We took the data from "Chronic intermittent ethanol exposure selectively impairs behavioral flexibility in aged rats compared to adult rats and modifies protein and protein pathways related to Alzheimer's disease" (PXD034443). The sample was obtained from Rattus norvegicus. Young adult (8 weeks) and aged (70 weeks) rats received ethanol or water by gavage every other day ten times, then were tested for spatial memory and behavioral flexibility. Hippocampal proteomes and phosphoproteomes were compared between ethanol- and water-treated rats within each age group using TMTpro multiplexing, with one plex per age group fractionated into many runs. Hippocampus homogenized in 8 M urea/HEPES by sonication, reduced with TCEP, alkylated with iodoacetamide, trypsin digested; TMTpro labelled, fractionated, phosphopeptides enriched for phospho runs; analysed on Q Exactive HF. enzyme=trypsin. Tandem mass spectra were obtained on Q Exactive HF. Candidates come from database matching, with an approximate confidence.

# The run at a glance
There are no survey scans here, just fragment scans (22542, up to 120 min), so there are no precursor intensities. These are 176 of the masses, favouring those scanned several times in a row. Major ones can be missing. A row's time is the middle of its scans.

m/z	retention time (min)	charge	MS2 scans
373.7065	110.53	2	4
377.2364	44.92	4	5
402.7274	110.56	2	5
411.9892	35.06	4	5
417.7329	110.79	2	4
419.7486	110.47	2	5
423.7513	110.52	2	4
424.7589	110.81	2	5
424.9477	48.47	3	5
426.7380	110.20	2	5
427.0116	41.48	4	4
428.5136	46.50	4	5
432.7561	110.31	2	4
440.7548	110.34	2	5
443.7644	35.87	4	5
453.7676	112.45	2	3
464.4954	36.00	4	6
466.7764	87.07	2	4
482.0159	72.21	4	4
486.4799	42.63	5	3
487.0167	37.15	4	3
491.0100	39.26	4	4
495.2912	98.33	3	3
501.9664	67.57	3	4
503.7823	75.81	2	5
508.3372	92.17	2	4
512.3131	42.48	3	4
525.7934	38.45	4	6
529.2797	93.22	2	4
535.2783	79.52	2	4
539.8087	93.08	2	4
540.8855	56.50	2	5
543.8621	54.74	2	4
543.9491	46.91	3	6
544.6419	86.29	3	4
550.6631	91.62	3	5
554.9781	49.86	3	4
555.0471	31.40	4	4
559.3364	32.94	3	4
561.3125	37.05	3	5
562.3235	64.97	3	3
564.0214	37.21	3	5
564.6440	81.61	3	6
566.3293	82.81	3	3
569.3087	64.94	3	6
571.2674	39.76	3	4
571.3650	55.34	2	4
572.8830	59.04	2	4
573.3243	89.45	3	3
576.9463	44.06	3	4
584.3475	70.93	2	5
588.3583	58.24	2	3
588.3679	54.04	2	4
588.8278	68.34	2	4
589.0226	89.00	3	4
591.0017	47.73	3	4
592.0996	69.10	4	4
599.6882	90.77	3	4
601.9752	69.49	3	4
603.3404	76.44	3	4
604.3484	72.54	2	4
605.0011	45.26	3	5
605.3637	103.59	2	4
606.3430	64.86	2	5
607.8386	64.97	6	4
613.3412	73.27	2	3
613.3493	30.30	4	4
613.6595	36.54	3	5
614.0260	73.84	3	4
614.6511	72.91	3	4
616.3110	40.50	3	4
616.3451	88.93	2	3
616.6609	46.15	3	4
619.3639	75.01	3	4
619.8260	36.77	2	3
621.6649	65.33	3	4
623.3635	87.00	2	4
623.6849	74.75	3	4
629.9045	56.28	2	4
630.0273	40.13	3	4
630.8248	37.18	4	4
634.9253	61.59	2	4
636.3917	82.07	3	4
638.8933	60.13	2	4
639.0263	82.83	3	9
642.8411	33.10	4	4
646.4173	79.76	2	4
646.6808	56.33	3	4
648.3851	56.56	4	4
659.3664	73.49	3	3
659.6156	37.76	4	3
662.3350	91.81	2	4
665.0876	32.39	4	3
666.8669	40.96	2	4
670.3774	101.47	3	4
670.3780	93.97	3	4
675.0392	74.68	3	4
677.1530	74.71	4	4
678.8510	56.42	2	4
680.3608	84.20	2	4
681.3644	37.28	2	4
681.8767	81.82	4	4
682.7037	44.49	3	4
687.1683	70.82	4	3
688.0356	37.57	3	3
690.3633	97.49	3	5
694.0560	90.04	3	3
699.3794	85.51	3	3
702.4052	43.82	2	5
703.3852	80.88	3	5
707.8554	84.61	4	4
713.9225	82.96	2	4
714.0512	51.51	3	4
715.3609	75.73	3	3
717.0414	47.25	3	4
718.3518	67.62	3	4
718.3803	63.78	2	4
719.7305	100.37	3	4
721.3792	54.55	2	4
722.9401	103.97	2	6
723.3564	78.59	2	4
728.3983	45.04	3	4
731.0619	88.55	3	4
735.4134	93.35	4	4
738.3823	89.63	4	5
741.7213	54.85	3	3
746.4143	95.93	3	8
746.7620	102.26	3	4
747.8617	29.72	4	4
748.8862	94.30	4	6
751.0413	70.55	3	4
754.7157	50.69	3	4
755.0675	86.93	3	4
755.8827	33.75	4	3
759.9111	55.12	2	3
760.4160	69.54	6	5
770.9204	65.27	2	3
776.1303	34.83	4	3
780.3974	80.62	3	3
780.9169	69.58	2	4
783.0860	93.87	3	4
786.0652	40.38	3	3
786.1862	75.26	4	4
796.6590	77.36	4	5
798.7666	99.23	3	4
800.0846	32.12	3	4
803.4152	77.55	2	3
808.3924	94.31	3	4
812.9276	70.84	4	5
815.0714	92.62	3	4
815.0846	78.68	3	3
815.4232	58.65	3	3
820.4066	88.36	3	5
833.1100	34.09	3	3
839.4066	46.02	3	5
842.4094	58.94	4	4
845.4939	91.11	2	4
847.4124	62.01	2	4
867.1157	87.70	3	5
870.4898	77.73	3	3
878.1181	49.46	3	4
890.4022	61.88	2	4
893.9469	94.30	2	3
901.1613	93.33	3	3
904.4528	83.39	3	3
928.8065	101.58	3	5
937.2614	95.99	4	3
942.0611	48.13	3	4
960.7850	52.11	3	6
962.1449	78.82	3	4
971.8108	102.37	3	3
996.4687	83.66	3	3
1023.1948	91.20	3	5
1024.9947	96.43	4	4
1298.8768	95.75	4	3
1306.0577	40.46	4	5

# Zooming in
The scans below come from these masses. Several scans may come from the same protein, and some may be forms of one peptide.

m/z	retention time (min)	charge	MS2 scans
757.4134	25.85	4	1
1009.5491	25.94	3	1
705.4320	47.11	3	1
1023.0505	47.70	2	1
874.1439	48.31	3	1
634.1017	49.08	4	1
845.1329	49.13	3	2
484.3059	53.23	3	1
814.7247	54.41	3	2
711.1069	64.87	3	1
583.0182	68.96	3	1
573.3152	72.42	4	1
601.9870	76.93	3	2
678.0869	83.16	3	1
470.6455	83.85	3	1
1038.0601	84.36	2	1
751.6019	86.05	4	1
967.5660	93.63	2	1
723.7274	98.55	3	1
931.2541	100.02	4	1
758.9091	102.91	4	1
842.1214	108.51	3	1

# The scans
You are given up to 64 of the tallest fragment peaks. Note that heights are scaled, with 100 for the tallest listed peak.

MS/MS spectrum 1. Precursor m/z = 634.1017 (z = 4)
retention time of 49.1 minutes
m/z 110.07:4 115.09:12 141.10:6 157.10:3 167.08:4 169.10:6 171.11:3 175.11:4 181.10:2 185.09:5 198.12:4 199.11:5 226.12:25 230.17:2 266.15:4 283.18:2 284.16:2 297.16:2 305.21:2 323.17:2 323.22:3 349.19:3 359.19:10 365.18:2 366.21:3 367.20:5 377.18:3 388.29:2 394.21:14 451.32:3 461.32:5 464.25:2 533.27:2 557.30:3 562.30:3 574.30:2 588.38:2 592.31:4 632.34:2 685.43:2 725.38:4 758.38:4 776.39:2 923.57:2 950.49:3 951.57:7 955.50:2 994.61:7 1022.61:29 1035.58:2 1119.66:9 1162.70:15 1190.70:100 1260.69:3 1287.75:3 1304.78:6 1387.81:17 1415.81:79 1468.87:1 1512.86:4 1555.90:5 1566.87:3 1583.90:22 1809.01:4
Peak annotations:
175.11	y2 +VG
359.19	y4 +PS
557.30	y6 +PT
725.38	y8 +PA
950.49	y10 +PQ
461.32	b1 +(+304.21)-R
951.57	b6
1022.61	b7 +A
1119.66	b8 +P
1190.70	b9 +A
1287.75	b10 +P
1415.81	b11 +Q
1512.86	b12 +P
1583.90	b13 +A
1809.01	b15 +PQ
157.10	y2-18
1566.87	b13-17
923.57	a6
994.61	a7
1162.70	a9
1387.81	a11
1555.90	a13
141.10	int PA-28
167.08	int PS-18
169.10	int PA
171.11	int PT-28
181.10	int PT-18
185.09	int PS
198.12	int PQ-28
199.11	int PT
226.12	int PQ
266.15	int PPA
284.16	int PSV
297.16	int PAQ
323.17	int PQP
367.20	int PAPT
394.21	int PPAQ
562.30	int PPPAQA
592.31	int PQPAPT
305.21	intact tag
Rank 1: (+304.21)-RPPPAQAPAPQPAPQPAPTPSVG, probability 99%

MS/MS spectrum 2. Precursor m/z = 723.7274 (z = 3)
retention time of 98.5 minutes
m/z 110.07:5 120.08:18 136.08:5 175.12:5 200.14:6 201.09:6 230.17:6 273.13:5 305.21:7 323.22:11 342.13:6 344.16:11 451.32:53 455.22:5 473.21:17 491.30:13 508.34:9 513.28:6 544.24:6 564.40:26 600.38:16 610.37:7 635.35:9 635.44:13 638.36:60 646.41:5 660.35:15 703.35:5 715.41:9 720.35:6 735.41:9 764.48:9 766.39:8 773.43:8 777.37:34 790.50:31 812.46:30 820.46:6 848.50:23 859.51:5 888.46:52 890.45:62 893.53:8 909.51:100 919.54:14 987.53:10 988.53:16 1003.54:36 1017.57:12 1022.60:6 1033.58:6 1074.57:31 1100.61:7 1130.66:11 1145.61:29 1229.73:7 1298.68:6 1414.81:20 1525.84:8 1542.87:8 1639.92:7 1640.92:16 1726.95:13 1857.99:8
Peak annotations:
451.32	y1 +K(+304.21)
564.40	y2 +I
635.44	y3 +A
764.48	y4 +E
893.53	y5 +E
720.35	b5
777.37	b6 +G
890.45	b7 +L
1003.54	b8 +L
1074.57	b9 +A
1145.61	b10 +A
305.21	intact tag
Rank 1: (+304.21)-GEGGN(+0.98)GLLAAMEEAIK(+304.21), probability 95%

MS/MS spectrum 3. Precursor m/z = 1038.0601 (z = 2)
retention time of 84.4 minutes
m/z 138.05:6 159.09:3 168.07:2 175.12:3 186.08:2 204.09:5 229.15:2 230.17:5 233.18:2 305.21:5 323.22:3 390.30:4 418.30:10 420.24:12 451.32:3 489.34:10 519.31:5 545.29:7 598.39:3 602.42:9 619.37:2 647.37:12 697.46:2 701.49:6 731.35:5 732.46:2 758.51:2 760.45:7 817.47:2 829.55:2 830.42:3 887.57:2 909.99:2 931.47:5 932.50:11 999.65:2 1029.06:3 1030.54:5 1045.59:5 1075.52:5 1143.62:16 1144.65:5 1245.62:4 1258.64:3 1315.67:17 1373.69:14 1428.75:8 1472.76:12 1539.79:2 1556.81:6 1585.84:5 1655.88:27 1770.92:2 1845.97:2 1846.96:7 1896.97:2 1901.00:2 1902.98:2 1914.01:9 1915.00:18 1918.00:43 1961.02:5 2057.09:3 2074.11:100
Peak annotations:
229.15	y2 +PL
545.29	y4 +C(+57.02)R
731.35	y6 +GE
830.42	y7 +V
931.47	y8 +T
1030.54	y9 +V
1143.62	y10 +I
1258.64	y11 +D
1315.67	y12 +G
1428.75	y13 +I
1556.81	y14 +Q
1655.88	y15 +V
420.24	b1 +(+304.21)-D
519.31	b2 +V
647.37	b3 +Q
760.45	b4 +I
817.47	b5 +G
932.50	b6 +D
1045.59	b7 +I
1144.65	b8 +V
1846.96	b14
1539.79	y14-17
619.37	a3
732.46	a4
1029.06	precursor-18^2
305.21	intact tag
Rank 1: (+304.21)-DVQIGDIVTVGEC(+57.02)RPL, probability 99%

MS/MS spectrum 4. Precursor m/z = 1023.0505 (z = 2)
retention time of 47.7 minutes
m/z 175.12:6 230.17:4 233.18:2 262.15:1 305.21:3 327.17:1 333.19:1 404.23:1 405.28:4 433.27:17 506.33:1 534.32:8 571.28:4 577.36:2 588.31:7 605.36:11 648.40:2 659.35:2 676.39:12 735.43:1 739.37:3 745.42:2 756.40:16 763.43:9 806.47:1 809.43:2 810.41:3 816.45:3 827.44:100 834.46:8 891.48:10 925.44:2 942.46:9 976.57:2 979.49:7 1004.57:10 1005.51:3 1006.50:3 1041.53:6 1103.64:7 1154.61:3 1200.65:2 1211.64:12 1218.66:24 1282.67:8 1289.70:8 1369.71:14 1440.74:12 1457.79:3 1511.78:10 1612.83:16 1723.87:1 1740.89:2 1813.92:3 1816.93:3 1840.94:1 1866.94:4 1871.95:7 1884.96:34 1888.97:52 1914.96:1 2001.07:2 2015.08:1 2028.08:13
Peak annotations:
175.12	y1 +R
262.15	y2 +S
333.19	y3 +A
404.23	y4 +A
588.31	y6 +PS
659.35	y7 +A
756.40	y8 +P
827.44	y9 +A
942.46	y10 +D
1041.53	y11 +V
1154.61	y12 +L
1211.64	y13 +G
1282.67	y14 +A
1369.71	y15 +S
1440.74	y16 +A
1511.78	y17 +A
1612.83	y18 +T
433.27	b1 +(+304.21)-Q
534.32	b2 +T
605.36	b3 +A
676.39	b4 +A
763.43	b5 +S
834.46	b6 +A
891.48	b7 +G
1004.57	b8 +L
1103.64	b9 +V
1218.66	b10 +D
1289.70	b11 +A
1457.79	b13 +PA
571.28	y6-17
739.37	y8-17
809.43	y9-18
810.41	y9-17
925.44	y10-17
745.42	b5-18
816.45	b6-18
1200.65	b10-18
405.28	a1
506.33	a2
577.36	a3
648.40	a4
735.43	a5
806.47	a6
976.57	a8
327.17	int APSA
305.21	intact tag
Rank 1: (+304.21)-QTAASAGLVDAPAPSAASR, probability 99%

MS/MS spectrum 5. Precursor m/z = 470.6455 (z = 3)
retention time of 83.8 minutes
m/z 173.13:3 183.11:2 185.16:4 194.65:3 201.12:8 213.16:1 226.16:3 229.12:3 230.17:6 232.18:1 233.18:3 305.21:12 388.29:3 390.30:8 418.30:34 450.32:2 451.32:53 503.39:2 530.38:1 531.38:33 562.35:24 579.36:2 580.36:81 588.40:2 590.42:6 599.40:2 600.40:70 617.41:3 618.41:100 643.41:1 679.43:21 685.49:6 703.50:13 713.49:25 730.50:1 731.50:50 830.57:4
Peak annotations:
451.32	y1 +K(+304.21)
226.16	y1^2
580.36	y2 +E
679.43	y3 +V
418.30	b1 +(+304.21)-L
531.38	b2 +L
618.41	b3 +S
731.50	b4 +L
830.57	b5 +V
562.35	y2-18
600.40	b3-18
713.49	b4-18
390.30	a1
503.39	a2
590.42	a3
703.50	a4
173.13	int LS-28
183.11	int LS-18
185.16	int LV-28
201.12	int LS
213.16	int LV
229.12	int VE
305.21	intact tag
Rank 1: (+304.21)-LLSLVEK(+304.21), probability 95%; alternatively (+304.21)-LLSIVEK(+304.21), probability 5%
These differ only by I and L, which have the same mass.

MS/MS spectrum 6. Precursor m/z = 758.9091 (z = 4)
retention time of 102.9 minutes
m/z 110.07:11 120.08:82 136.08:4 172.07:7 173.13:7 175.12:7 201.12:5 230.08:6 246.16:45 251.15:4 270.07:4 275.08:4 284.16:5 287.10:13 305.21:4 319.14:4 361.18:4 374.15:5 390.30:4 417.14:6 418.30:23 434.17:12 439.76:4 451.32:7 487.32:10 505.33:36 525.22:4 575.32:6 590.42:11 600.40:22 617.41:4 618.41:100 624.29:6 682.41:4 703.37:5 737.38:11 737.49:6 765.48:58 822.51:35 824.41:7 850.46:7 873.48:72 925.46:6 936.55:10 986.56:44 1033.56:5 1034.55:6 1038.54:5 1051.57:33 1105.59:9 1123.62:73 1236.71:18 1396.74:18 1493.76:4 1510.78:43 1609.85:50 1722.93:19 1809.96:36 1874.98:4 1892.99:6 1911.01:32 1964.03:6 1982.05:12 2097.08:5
Peak annotations:
175.12	y1 +R
246.16	y2 +A
361.18	y3 +D
575.32	y5 +TL
703.37	y6 +Q
873.48	y8 +LG
986.56	y9 +I
1123.62	y10 +H
1236.71	y11 +L
1396.74	y12 +C(+57.02)
1510.78	y13 +N
1609.85	y14 +V
1722.93	y15 +I
1809.96	y16 +S
1911.01	y17 +T
1982.05	y18 +A
2097.08	y19 +D
418.30	b1 +(+304.21)-I
505.33	b2 +S
618.41	b3 +L
765.48	b4 +F
822.51	b5 +G
936.55	b6 +N
1051.57	b7 +D
1493.76	y13-17
1964.03	y18-18
487.32	b2-18
600.40	b3-18
1033.56	b7-18
1034.55	b7-17
1105.59	b8-17
1892.99	b15-17
390.30	a1
590.42	a3
737.49	a4
172.07	int GN
173.13	int SL-28
201.12	int SL
230.08	int ND
251.15	int LH
275.08	int NC(+57.02)
287.10	int GND
319.14	int FGN
374.15	int VNC(+57.02)
434.17	int FGND
525.22	int NC(+57.02)LH
110.07	imm(H)
120.08	imm(F)
305.21	intact tag
Rank 1: (+304.21)-ISLFGNDATSIVNC(+57.02)LHILGQTLDAR, probability 99%

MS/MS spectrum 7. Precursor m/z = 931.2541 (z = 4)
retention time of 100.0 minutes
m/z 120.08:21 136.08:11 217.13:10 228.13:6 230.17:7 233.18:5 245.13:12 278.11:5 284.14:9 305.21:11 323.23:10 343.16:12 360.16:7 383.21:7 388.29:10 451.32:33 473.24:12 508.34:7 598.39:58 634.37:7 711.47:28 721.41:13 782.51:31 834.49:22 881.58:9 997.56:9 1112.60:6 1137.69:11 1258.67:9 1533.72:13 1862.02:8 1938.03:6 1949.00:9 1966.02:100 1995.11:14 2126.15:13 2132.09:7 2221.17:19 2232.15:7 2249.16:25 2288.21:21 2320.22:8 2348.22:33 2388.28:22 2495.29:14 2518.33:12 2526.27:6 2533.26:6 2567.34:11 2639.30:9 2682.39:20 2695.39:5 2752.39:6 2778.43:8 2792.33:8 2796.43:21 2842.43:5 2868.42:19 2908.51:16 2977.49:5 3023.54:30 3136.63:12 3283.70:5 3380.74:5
Peak annotations:
451.32	y1 +K(+304.21)
598.39	y2 +F
711.47	y3 +I
782.51	y4 +A
881.58	y5 +V
634.37	b3 +(+304.21)-SLE
721.41	b4 +S
834.49	b5 +I
997.56	b6 +Y
1258.67	b8 +NF
1533.72	b10 +C(+57.02)D
1966.02	b11 +K(+304.21)
2249.16	b13 +PW
2348.22	b14 +V
2495.29	b15 +F
1949.00	b11-17
1938.03	a11
2221.17	a13
2320.22	a14
278.11	int YN
284.14	int PW
383.21	int PWV
120.08	imm(F)
136.08	imm(Y)
305.21	intact tag
Rank 1: (+304.21)-SLESIYNFC(+57.02)DK(+304.21)PWVFAQM(+15.99)VAIFK(+304.21), probability 95%

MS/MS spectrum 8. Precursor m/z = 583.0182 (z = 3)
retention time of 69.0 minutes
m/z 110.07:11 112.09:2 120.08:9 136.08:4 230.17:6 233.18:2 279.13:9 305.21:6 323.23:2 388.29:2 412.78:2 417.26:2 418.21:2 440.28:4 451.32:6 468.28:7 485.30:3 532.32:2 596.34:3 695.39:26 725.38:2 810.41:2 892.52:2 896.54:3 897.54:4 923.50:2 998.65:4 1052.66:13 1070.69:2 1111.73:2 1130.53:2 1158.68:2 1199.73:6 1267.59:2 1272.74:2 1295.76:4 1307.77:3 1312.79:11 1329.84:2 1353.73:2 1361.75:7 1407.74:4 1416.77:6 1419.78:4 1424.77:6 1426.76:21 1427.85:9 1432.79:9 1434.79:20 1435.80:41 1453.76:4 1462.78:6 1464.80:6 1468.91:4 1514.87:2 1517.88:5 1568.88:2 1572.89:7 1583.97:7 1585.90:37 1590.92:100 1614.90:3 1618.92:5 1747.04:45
Peak annotations:
279.13	y2 +PY
695.39	y5 +FLR
810.41	y6 +D
923.50	y7 +L
412.78	b2^2 +(+304.21)-SK(+304.21)
1052.66	b4 +LD
1199.73	b5 +F
1468.91	b7 +LR
418.21	y3-17
1747.04	precursor
112.09	imm(R-17)
120.08	imm(F)
136.08	imm(Y)
305.21	intact tag
Rank 1: (+304.21)-SK(+304.21)LDFLRPY, probability 99%

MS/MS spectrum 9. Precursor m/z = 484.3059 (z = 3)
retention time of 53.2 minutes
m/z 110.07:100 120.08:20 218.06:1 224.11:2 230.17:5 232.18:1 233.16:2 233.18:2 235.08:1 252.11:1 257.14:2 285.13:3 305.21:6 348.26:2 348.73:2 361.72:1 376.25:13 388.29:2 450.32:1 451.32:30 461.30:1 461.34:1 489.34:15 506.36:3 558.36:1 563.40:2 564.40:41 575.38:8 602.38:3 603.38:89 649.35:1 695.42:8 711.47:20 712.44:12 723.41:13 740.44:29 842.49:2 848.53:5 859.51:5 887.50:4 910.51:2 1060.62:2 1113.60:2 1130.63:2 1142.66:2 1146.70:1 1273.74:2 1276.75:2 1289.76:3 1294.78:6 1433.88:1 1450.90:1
Peak annotations:
451.32	y1 +K(+304.21)
564.40	y2 +L
711.47	y3 +F
848.53	y4 +H
376.25	b1 +(+304.21)-A
489.34	b2 +L
603.38	b3 +N
740.44	b4 +H
887.50	b5 +F
723.41	b4-17
361.72	b4-18^2
348.26	a1
461.34	a2
575.38	a3
712.44	a4
859.51	a5
1450.90	precursor
224.11	int NH-28
252.11	int NH
257.14	int HF-28
285.13	int HF
110.07	imm(H)
120.08	imm(F)
305.21	intact tag
Rank 1: (+304.21)-ALNHFLK(+304.21), probability 99%

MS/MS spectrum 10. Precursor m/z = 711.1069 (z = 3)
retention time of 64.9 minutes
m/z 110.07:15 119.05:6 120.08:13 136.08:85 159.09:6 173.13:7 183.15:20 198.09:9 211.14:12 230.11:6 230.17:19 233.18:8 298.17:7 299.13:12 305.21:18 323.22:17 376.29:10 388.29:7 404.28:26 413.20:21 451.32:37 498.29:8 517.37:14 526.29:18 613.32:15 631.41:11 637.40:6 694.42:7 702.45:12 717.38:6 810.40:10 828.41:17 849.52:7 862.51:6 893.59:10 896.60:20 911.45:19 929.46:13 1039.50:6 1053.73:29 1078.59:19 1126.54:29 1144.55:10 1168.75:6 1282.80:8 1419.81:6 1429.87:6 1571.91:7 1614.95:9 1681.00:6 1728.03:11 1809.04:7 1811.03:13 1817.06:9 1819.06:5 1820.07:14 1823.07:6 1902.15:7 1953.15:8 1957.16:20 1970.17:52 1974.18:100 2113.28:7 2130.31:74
Peak annotations:
451.32	y1 +K(+304.21)
1614.95	y8
1728.03	y9 +L
404.28	b1 +(+304.21)-V
517.37	b2 +L
631.41	b3 +N
1681.00	b9
694.42	y3-18
376.29	a1
120.08	imm(F)
305.21	intact tag
Rank 1: (+304.21)-VLNIDQK(+304.21)NFK(+304.21), probability 65%

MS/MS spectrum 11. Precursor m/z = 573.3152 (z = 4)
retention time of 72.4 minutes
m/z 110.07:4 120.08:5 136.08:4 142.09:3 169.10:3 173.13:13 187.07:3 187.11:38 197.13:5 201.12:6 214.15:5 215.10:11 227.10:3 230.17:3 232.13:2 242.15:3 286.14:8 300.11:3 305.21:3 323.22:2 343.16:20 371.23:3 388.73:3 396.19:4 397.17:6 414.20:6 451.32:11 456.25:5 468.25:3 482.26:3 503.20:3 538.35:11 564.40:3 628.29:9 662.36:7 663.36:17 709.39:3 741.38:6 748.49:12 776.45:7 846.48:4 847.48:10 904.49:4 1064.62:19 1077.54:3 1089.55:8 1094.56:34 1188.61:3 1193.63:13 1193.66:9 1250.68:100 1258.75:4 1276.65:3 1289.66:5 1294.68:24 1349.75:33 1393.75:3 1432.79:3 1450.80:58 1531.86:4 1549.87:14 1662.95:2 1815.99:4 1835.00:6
Peak annotations:
451.32	y1 +K(+304.21)
538.35	y2 +S
748.49	y4 +PL
1064.62	y6 +C(+57.02)R
1193.66	y7 +E
1250.68	y8 +G
1349.75	y9 +V
1450.80	y10 +T
1549.87	y11 +V
1662.95	y12 +I
1835.00	y14 +GD
215.10	b2 +DV
343.16	b3 +Q
456.25	b4 +I
628.29	b6 +GD
741.38	b7 +I
1432.79	y10-18
1531.86	y11-18
187.11	a2
173.13	int VT-28
187.07	int GE
201.12	int VT
214.15	int QI-28
242.15	int QI
286.14	int IGD
414.20	int QIGD
503.20	int GEC(+57.02)R
305.21	intact tag
Rank 1: DVQIGDIVTVGEC(+57.02)RPLSK(+304.21), probability 99%

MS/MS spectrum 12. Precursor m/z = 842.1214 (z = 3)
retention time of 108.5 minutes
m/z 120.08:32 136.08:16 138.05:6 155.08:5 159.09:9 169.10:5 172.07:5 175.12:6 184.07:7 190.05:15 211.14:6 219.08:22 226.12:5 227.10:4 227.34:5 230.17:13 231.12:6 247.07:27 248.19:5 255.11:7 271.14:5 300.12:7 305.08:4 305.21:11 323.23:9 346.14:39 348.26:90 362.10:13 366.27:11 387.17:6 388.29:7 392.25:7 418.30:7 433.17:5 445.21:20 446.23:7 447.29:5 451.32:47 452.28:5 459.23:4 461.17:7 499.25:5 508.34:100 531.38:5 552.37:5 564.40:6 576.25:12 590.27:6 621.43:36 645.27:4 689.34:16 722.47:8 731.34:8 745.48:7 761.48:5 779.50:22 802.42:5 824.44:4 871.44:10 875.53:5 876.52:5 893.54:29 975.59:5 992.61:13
Peak annotations:
451.32	y1 +K(+304.21)
508.34	y2 +G
621.43	y3 +I
722.47	y4 +T
779.50	y5 +G
893.54	y6 +N
992.61	y7 +V
247.07	b2 +DM
346.14	b3 +V
445.21	b4 +V
576.25	b5 +M
689.34	b6 +L
802.42	b7 +L
761.48	y5-18
875.53	y6-18
876.52	y6-17
871.44	b8-18
219.08	a2
172.07	int GN
231.12	int MV
271.14	int GNV
305.21	intact tag
Rank 1: DMVVMLLSMLEGNVVNGTIGK(+304.21), probability 99%

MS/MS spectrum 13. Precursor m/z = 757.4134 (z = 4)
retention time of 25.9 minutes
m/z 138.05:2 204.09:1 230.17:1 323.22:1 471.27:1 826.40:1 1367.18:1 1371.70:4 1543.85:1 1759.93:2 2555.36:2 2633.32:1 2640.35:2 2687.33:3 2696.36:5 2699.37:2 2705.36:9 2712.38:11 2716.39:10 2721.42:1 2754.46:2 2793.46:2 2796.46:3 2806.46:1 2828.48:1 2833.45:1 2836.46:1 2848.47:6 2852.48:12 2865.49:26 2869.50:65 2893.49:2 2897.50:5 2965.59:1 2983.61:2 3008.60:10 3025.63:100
Peak annotations:
471.27	y4
826.40	y7 +PEE
1543.85	y10 +K(+304.21)ER
1759.93	y12 +SE
Rank 1: (+304.21)-SANK(+304.21)EESEK(+304.21)ERPEEQAPR, probability 90%

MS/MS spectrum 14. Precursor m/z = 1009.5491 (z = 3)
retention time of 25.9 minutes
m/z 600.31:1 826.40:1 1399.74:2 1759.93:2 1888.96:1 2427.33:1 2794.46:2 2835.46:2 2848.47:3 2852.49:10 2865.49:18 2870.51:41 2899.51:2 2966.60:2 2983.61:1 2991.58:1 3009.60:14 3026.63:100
Peak annotations:
600.31	y5
826.40	y7 +PE
1759.93	y12
1888.96	y13 +E
2427.33	b13
3026.63	precursor
Rank 1: (+304.21)-SANK(+304.21)EESEK(+304.21)ERPEEQAPR, probability 90%

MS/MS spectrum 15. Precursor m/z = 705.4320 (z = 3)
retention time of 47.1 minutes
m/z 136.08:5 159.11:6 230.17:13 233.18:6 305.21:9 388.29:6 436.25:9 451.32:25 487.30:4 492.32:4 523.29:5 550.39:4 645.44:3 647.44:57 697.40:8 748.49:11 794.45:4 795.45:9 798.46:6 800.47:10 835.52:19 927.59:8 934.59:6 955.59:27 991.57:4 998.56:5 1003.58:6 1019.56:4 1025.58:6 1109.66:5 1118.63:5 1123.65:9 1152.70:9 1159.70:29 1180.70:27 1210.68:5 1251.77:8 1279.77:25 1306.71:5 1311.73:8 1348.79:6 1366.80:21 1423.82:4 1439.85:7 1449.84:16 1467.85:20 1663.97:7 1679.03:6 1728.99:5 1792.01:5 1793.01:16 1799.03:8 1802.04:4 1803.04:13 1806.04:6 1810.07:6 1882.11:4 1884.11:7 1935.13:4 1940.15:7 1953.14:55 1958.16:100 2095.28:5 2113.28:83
Peak annotations:
451.32	y1 +K(+304.21)
550.39	y2 +V
647.44	y3 +P
748.49	y4 +T
835.52	y5 +S
934.59	y6 +V
1159.70	y9 +PGA
1679.03	y11 +SK(+304.21)
436.25	b1 +(+304.21)-M
523.29	b2 +S
955.59	b3 +K(+304.21)
1109.66	b5 +PG
1180.70	b6 +A
1279.77	b7 +V
1366.80	b8 +S
1467.85	b9 +T
1663.97	b11 +PV
1348.79	b8-18
1449.84	b9-18
927.59	a3
1152.70	a6
1251.77	a7
1439.85	a9
305.21	intact tag
Rank 1: (+304.21)-MSK(+304.21)PGAVSTPVK(+304.21), probability 99%

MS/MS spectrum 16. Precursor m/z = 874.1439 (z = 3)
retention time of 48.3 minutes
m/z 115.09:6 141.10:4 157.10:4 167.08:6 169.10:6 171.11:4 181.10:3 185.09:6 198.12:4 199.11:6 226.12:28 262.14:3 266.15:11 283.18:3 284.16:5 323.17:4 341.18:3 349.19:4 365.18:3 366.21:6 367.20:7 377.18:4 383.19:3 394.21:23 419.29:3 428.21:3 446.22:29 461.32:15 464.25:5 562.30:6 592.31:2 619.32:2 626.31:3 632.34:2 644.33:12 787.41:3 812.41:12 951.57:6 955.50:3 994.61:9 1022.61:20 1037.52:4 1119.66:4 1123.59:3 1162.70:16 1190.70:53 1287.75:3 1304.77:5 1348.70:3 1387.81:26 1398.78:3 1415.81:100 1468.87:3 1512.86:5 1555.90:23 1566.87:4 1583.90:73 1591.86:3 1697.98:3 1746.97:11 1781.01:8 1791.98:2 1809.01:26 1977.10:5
Compared with scan 1, the neutral mass is about 87.03 Da heavier. Recurring here: scan 1's b7, b8, b9, b10, b11, b12, b13 and b15. Moved by the same mass: scan 1's y2 to 262.14 (y3 here), y4 to 446.22 (y5 here), y6 to 644.33 (y7 here), y8 to 812.41 (y9 here), y10 to 1037.52 (y11 here).
Peak annotations:
262.14	y3 +VGS
446.22	y5 +PS
644.33	y7 +PT
812.41	y9 +PA
1037.52	y11 +PQ
461.32	b1 +(+304.21)-R
951.57	b6
1022.61	b7 +A
1119.66	b8 +P
1190.70	b9 +A
1287.75	b10 +P
1415.81	b11 +Q
1512.86	b12 +P
1583.90	b13 +A
1809.01	b15 +PQ
1977.10	b17 +PA
428.21	y5-18
626.31	y7-18
1398.78	b11-17
1566.87	b13-17
1791.98	b15-17
994.61	a7
1162.70	a9
1387.81	a11
1555.90	a13
1781.01	a15
141.10	int PA-28
157.10	int VG
167.08	int PS-18
169.10	int PA
171.11	int PT-28
181.10	int PT-18
185.09	int PS
198.12	int PQ-28
199.11	int PT
226.12	int PQ
266.15	int PPA
284.16	int PSV
323.17	int PQP
341.18	int PSVG
367.20	int PAPT
383.19	int PTPS
394.21	int PPAQ
464.25	int PAPTP
562.30	int PPPAQA
592.31	int PQPAPT
619.32	int PQPAPQ
Rank 1: (+304.21)-RPPPAQAPAPQPAPQPAPTPSVGS, probability 99%

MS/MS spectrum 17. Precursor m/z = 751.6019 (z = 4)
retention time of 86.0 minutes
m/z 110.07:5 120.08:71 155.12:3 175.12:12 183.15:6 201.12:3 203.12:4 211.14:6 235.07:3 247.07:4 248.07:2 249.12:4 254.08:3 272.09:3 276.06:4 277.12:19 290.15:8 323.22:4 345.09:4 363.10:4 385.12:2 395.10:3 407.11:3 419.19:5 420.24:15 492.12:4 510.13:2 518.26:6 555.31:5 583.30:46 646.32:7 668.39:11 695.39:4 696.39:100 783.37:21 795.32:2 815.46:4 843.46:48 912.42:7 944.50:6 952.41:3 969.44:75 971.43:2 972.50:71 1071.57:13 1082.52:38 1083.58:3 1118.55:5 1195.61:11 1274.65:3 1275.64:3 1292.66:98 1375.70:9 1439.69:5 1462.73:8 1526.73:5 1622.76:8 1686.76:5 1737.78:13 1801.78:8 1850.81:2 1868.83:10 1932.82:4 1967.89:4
Peak annotations:
175.12	y1 +R
290.15	y2 +D
419.19	y3 +E
518.26	y4 +V
646.32	y5 +Q
783.37	y6 +H
912.42	y7 +E
969.44	y8 +G
1082.52	y9 +I
1195.61	y10 +L
1292.66	y11 +P
1439.69	y12 +M(+15.99)
1526.73	y13 +S
1686.76	y14 +C(+57.02)
1801.78	y15 +D
1932.82	y16 +M
420.24	b1 +(+304.21)-D
583.30	b2 +Y
696.39	b3 +I
843.46	b4 +F
972.50	b5 +E
1071.57	b6 +V
952.41	y8-17
1274.65	y11-18
1275.64	y11-17
1375.70	y12-64
1462.73	y13-64
1622.76	y14-64
1737.78	y15-64
1868.83	y16-64
1967.89	y17-64
555.31	a2
668.39	a3
815.46	a4
944.50	a5
183.15	int PL-28
211.14	int PL
235.07	int SM(+15.99)
247.07	int MD
248.07	int C(+57.02)S
249.12	int FE-28
276.06	int DC(+57.02)
277.12	int FE
345.09	int DC(+57.02)S-18
363.10	int DC(+57.02)S
395.10	int C(+57.02)SM(+15.99)
407.11	int MDC(+57.02)
510.13	int DC(+57.02)SM(+15.99)
110.07	imm(H)
120.08	imm(F)
Rank 1: (+304.21)-DYIFEVMDC(+57.02)SM(+15.99)PLIGEHQVEDR, probability 99%

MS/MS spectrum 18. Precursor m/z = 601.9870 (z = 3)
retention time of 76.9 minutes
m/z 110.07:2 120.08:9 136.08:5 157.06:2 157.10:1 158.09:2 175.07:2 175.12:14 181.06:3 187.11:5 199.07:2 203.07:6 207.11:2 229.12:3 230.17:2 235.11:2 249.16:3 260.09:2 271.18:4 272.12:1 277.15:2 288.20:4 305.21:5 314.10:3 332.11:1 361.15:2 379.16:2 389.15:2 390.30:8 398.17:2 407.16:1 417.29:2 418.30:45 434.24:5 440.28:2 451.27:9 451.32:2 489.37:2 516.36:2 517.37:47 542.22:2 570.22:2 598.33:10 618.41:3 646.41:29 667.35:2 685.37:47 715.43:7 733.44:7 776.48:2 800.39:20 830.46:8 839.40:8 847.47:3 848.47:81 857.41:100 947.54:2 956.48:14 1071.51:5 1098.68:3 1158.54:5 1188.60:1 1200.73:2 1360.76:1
Peak annotations:
175.12	y1 +R
288.20	y2 +I
451.27	y3 +Y
598.33	y4 +F
685.37	y5 +S
800.39	y6 +D
857.41	y7 +G
956.48	y8 +V
1071.51	y9 +D
1158.54	y10 +S
418.30	b1 +(+304.21)-I
517.37	b2 +V
646.41	b3 +E
733.44	b4 +S
848.47	b5 +D
947.54	b6 +V
158.09	y1-17
271.18	y2-17
434.24	y3-17
667.35	y5-18
839.40	y7-18
715.43	b4-18
830.46	b5-18
1188.60	b9-18
390.30	a1
489.37	a2
618.41	a3
157.10	int VG
175.07	int SD-28
203.07	int SD
207.11	int SF-28
229.12	int VE
235.11	int SF
249.16	int YI-28
260.09	int GDS
272.12	int DVG
277.15	int YI
314.10	int ESD-18
332.11	int ESD
398.17	int SFY
407.16	int GDSF
120.08	imm(F)
136.08	imm(Y)
305.21	intact tag
Rank 1: (+304.21)-IVESDVGDSFYIR, probability 99%

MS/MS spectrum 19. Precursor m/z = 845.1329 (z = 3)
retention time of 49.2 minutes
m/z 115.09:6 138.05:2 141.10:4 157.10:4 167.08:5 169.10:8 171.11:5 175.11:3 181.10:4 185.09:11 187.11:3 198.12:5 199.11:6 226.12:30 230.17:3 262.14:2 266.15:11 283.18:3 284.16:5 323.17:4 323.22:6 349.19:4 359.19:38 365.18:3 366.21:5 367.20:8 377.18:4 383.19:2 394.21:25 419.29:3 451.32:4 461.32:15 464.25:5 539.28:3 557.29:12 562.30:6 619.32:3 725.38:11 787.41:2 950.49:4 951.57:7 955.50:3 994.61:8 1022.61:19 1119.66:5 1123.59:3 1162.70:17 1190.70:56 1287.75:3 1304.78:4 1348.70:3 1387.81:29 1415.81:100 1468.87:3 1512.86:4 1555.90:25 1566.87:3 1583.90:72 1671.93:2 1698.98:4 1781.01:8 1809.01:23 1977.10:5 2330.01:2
The same neutral mass as scan 1, at another charge and at about the same time. The peaks in common include scan 1's b12, b13, b15, y2, y4, y6, y8 and y10.
Peak annotations:
175.11	y2 +VG
262.14	y3 +S
359.19	y4 +P
557.29	y6 +PT
725.38	y8 +PA
950.49	y10 +PQ
461.32	b1 +(+304.21)-R
951.57	b6
1022.61	b7 +A
1119.66	b8 +P
1190.70	b9 +A
1287.75	b10 +P
1415.81	b11 +Q
1512.86	b12 +P
1583.90	b13 +A
1809.01	b15 +PQ
1977.10	b17 +PA
157.10	y2-18
539.28	y6-18
1566.87	b13-17
994.61	a7
1162.70	a9
1387.81	a11
1555.90	a13
1781.01	a15
141.10	int PA-28
167.08	int PS-18
169.10	int PA
171.11	int PT-28
181.10	int PT-18
185.09	int PS
187.11	int SV
198.12	int PQ-28
199.11	int PT
226.12	int PQ
266.15	int PPA
284.16	int PSV
323.17	int PQP
367.20	int PAPT
383.19	int PTPS
394.21	int PPAQ
464.25	int PAPTP
562.30	int PPPAQA
619.32	int PQPAPQ
Rank 1: (+304.21)-RPPPAQAPAPQPAPQPAPTPSVG, probability 99%

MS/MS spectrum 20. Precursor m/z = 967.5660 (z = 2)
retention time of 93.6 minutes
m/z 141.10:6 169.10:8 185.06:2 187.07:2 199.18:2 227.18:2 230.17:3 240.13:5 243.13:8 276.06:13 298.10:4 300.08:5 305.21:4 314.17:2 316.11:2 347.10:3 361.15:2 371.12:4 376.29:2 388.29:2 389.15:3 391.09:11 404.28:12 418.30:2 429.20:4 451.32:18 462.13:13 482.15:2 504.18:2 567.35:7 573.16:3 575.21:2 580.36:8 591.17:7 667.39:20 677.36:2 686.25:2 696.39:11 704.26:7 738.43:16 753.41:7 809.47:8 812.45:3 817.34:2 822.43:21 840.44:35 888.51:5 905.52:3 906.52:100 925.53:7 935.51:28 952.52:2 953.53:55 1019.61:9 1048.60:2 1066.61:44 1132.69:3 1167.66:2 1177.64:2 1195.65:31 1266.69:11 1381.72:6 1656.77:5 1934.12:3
Peak annotations:
451.32	y1 +K(+304.21)
418.30	b1 +(+304.21)-L
1934.12	precursor
305.21	intact tag
Rank 1: (+304.21)-LFTNFSGADLLK(+304.21), probability 55%; alternatively (+304.21)-LHRTELATQEK(+304.21), probability 5%
The fragments do not clearly separate these candidates.
Looks chimeric with: (+304.21)-VYEGSILEADC(+57.02)DILIPAASEK(+304.21), charge 3, m/z 967.85; its peaks: b2 567.35, y2 580.36, y3 667.39, b3 696.39, y4 738.43, b4 753.41, y5 809.47, b5 840.44, y6 906.52, b6 953.53, y7 1019.61, b7 1066.61, y8 1132.69, b8 1195.65, b9 1266.69, b10 1381.72, b12 1656.77

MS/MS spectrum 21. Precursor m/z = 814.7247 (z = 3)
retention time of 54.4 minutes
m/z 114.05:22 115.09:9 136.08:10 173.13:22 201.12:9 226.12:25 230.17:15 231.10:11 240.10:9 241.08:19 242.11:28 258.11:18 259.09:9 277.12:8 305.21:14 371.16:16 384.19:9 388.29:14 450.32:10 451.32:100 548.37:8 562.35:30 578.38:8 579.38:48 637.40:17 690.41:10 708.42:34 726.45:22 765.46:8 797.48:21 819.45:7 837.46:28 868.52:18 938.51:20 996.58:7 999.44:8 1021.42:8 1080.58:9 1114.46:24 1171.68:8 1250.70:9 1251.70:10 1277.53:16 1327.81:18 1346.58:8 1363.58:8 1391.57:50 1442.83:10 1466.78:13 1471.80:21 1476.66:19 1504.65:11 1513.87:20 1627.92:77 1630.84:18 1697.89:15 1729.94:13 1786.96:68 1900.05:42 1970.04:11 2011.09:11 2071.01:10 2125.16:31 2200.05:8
Peak annotations:
451.32	y1 +K(+304.21)
579.38	y2 +Q
708.42	y3 +E
837.46	y4 +E
938.51	y5 +T
114.05	b1 +(+42.01)-A
242.11	b2 +Q
371.16	b3 +E
999.44	b8
1114.46	b9 +D
1277.53	b10 +Y
1391.57	b11 +N
1504.65	b12 +L
562.35	y2-17
690.41	y3-18
819.45	y4-18
1363.58	a11
1476.66	a12
136.08	imm(Y)
305.21	intact tag
Rank 1: (+42.01)-AQEEEDVRDYNLTEEQK(+304.21), probability 99%

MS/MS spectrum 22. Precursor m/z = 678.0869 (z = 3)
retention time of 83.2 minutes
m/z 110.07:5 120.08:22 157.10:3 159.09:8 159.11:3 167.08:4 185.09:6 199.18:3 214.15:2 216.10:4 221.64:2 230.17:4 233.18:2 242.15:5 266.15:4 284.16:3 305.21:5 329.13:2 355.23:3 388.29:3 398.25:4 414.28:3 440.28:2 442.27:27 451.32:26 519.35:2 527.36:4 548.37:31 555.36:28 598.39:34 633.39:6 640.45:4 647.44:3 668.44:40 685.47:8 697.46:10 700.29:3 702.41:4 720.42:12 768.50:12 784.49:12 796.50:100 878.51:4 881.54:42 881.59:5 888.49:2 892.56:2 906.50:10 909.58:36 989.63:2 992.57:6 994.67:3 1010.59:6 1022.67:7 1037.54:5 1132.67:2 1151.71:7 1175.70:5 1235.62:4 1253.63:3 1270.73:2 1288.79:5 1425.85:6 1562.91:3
Peak annotations:
451.32	y1 +K(+304.21)
598.39	y2 +F
697.46	y3 +V
784.49	y4 +S
881.54	y5 +P
1010.59	y6 +E
442.27	b1 +(+304.21)-H
221.64	b1^2
555.36	b2 +I
668.44	b3 +L
796.50	b4 +Q
909.58	b5 +L
1022.67	b6 +I
1151.71	b7 +E
992.57	y6-18
892.56	b5-17
414.28	a1
527.36	a2
640.45	a3
768.50	a4
881.59	a5
994.67	a6
157.10	int PS-28
167.08	int PS-18
185.09	int PS
214.15	int LQ-28
242.15	int LQ
266.15	int PSV-18
284.16	int PSV
355.23	int ILQ
110.07	imm(H)
120.08	imm(F)
305.21	intact tag
Rank 1: (+304.21)-HILQLIEPSVFK(+304.21), probability 99%

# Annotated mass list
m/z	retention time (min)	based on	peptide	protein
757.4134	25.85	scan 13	(+304.21)-SANK(+304.21)EESEK(+304.21)ERPEEQAPR	Ryr2
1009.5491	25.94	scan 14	(+304.21)-SANK(+304.21)EESEK(+304.21)ERPEEQAPR	Ryr2
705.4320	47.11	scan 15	(+304.21)-MSK(+304.21)PGAVSTPVK(+304.21)	Tjp1
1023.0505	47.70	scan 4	(+304.21)-QTAASAGLVDAPAPSAASR	Syn2
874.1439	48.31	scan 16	(+304.21)-RPPPAQAPAPQPAPQPAPTPSVGS	Syn2
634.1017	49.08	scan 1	(+304.21)-RPPPAQAPAPQPAPQPAPTPSVG	Syn2
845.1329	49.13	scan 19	(+304.21)-RPPPAQAPAPQPAPQPAPTPSVG	Syn2
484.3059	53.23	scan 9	(+304.21)-ALNHFLK(+304.21)	Skic3
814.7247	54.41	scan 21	(+42.01)-AQEEEDVRDYNLTEEQK(+304.21)	Zbtb8os
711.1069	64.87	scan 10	(+304.21)-VLNIDQK(+304.21)NFK(+304.21) (uncertain)	Zbtb8os, if the peptide is right
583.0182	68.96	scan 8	(+304.21)-SK(+304.21)LDFLRPY	Psmb7
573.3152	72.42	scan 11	DVQIGDIVTVGEC(+57.02)RPLSK(+304.21)	Rps11
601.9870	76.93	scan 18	(+304.21)-IVESDVGDSFYIR	Tjp1
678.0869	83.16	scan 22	(+304.21)-HILQLIEPSVFK(+304.21)	Ryr2
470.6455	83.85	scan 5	(+304.21)-LLSLVEK(+304.21)	Ryr2
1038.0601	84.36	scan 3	(+304.21)-DVQIGDIVTVGEC(+57.02)RPL	Rps11
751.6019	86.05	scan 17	(+304.21)-DYIFEVMDC(+57.02)SM(+15.99)PLIGEHQVEDR	Syn2
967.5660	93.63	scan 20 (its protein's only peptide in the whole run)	(+304.21)-LFTNFSGADLLK(+304.21) (uncertain)	Tfcp2, if the peptide is right (rests on one peptide)
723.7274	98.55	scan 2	(+304.21)-GEGGN(+0.98)GLLAAMEEAIK(+304.21)	Ryr2
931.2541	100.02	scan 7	(+304.21)-SLESIYNFC(+57.02)DK(+304.21)PWVFAQM(+15.99)VAIFK(+304.21)	Syn2
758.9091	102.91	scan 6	(+304.21)-ISLFGNDATSIVNC(+57.02)LHILGQTLDAR	Ryr2
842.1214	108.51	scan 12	DMVVMLLSMLEGNVVNGTIGK(+304.21)	Ryr2

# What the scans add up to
- Scans 1, 4, 7, 16, 17 and 19: 5 peptides of Synapsin-2 (Syn2, Q63537). These scans cover residues 59-82, 94-112, 216-238 and 383-404 of its 586 residues.
- Scans 2, 5, 6, 12, 13, 14 and 22: 6 peptides of Ryanodine receptor 2 (Ryr2, B0LPN4). These scans cover residues 1835-1846, 2021-2027, 2329-2344, 3011-3035, 3965-3985 and 4203-4220 of its 4955 residues.
- Scans 3 and 11: 2 peptides of Small ribosomal subunit protein uS17 (Rps11, P62282). These scans cover residues 119-136 of its 158 residues.
- Scans 15 and 18: 2 peptides of Tight junction protein ZO-1 (Tjp1, A0A0G2K2P5). These scans cover residues 346-357 and 510-522 of its 1765 residues.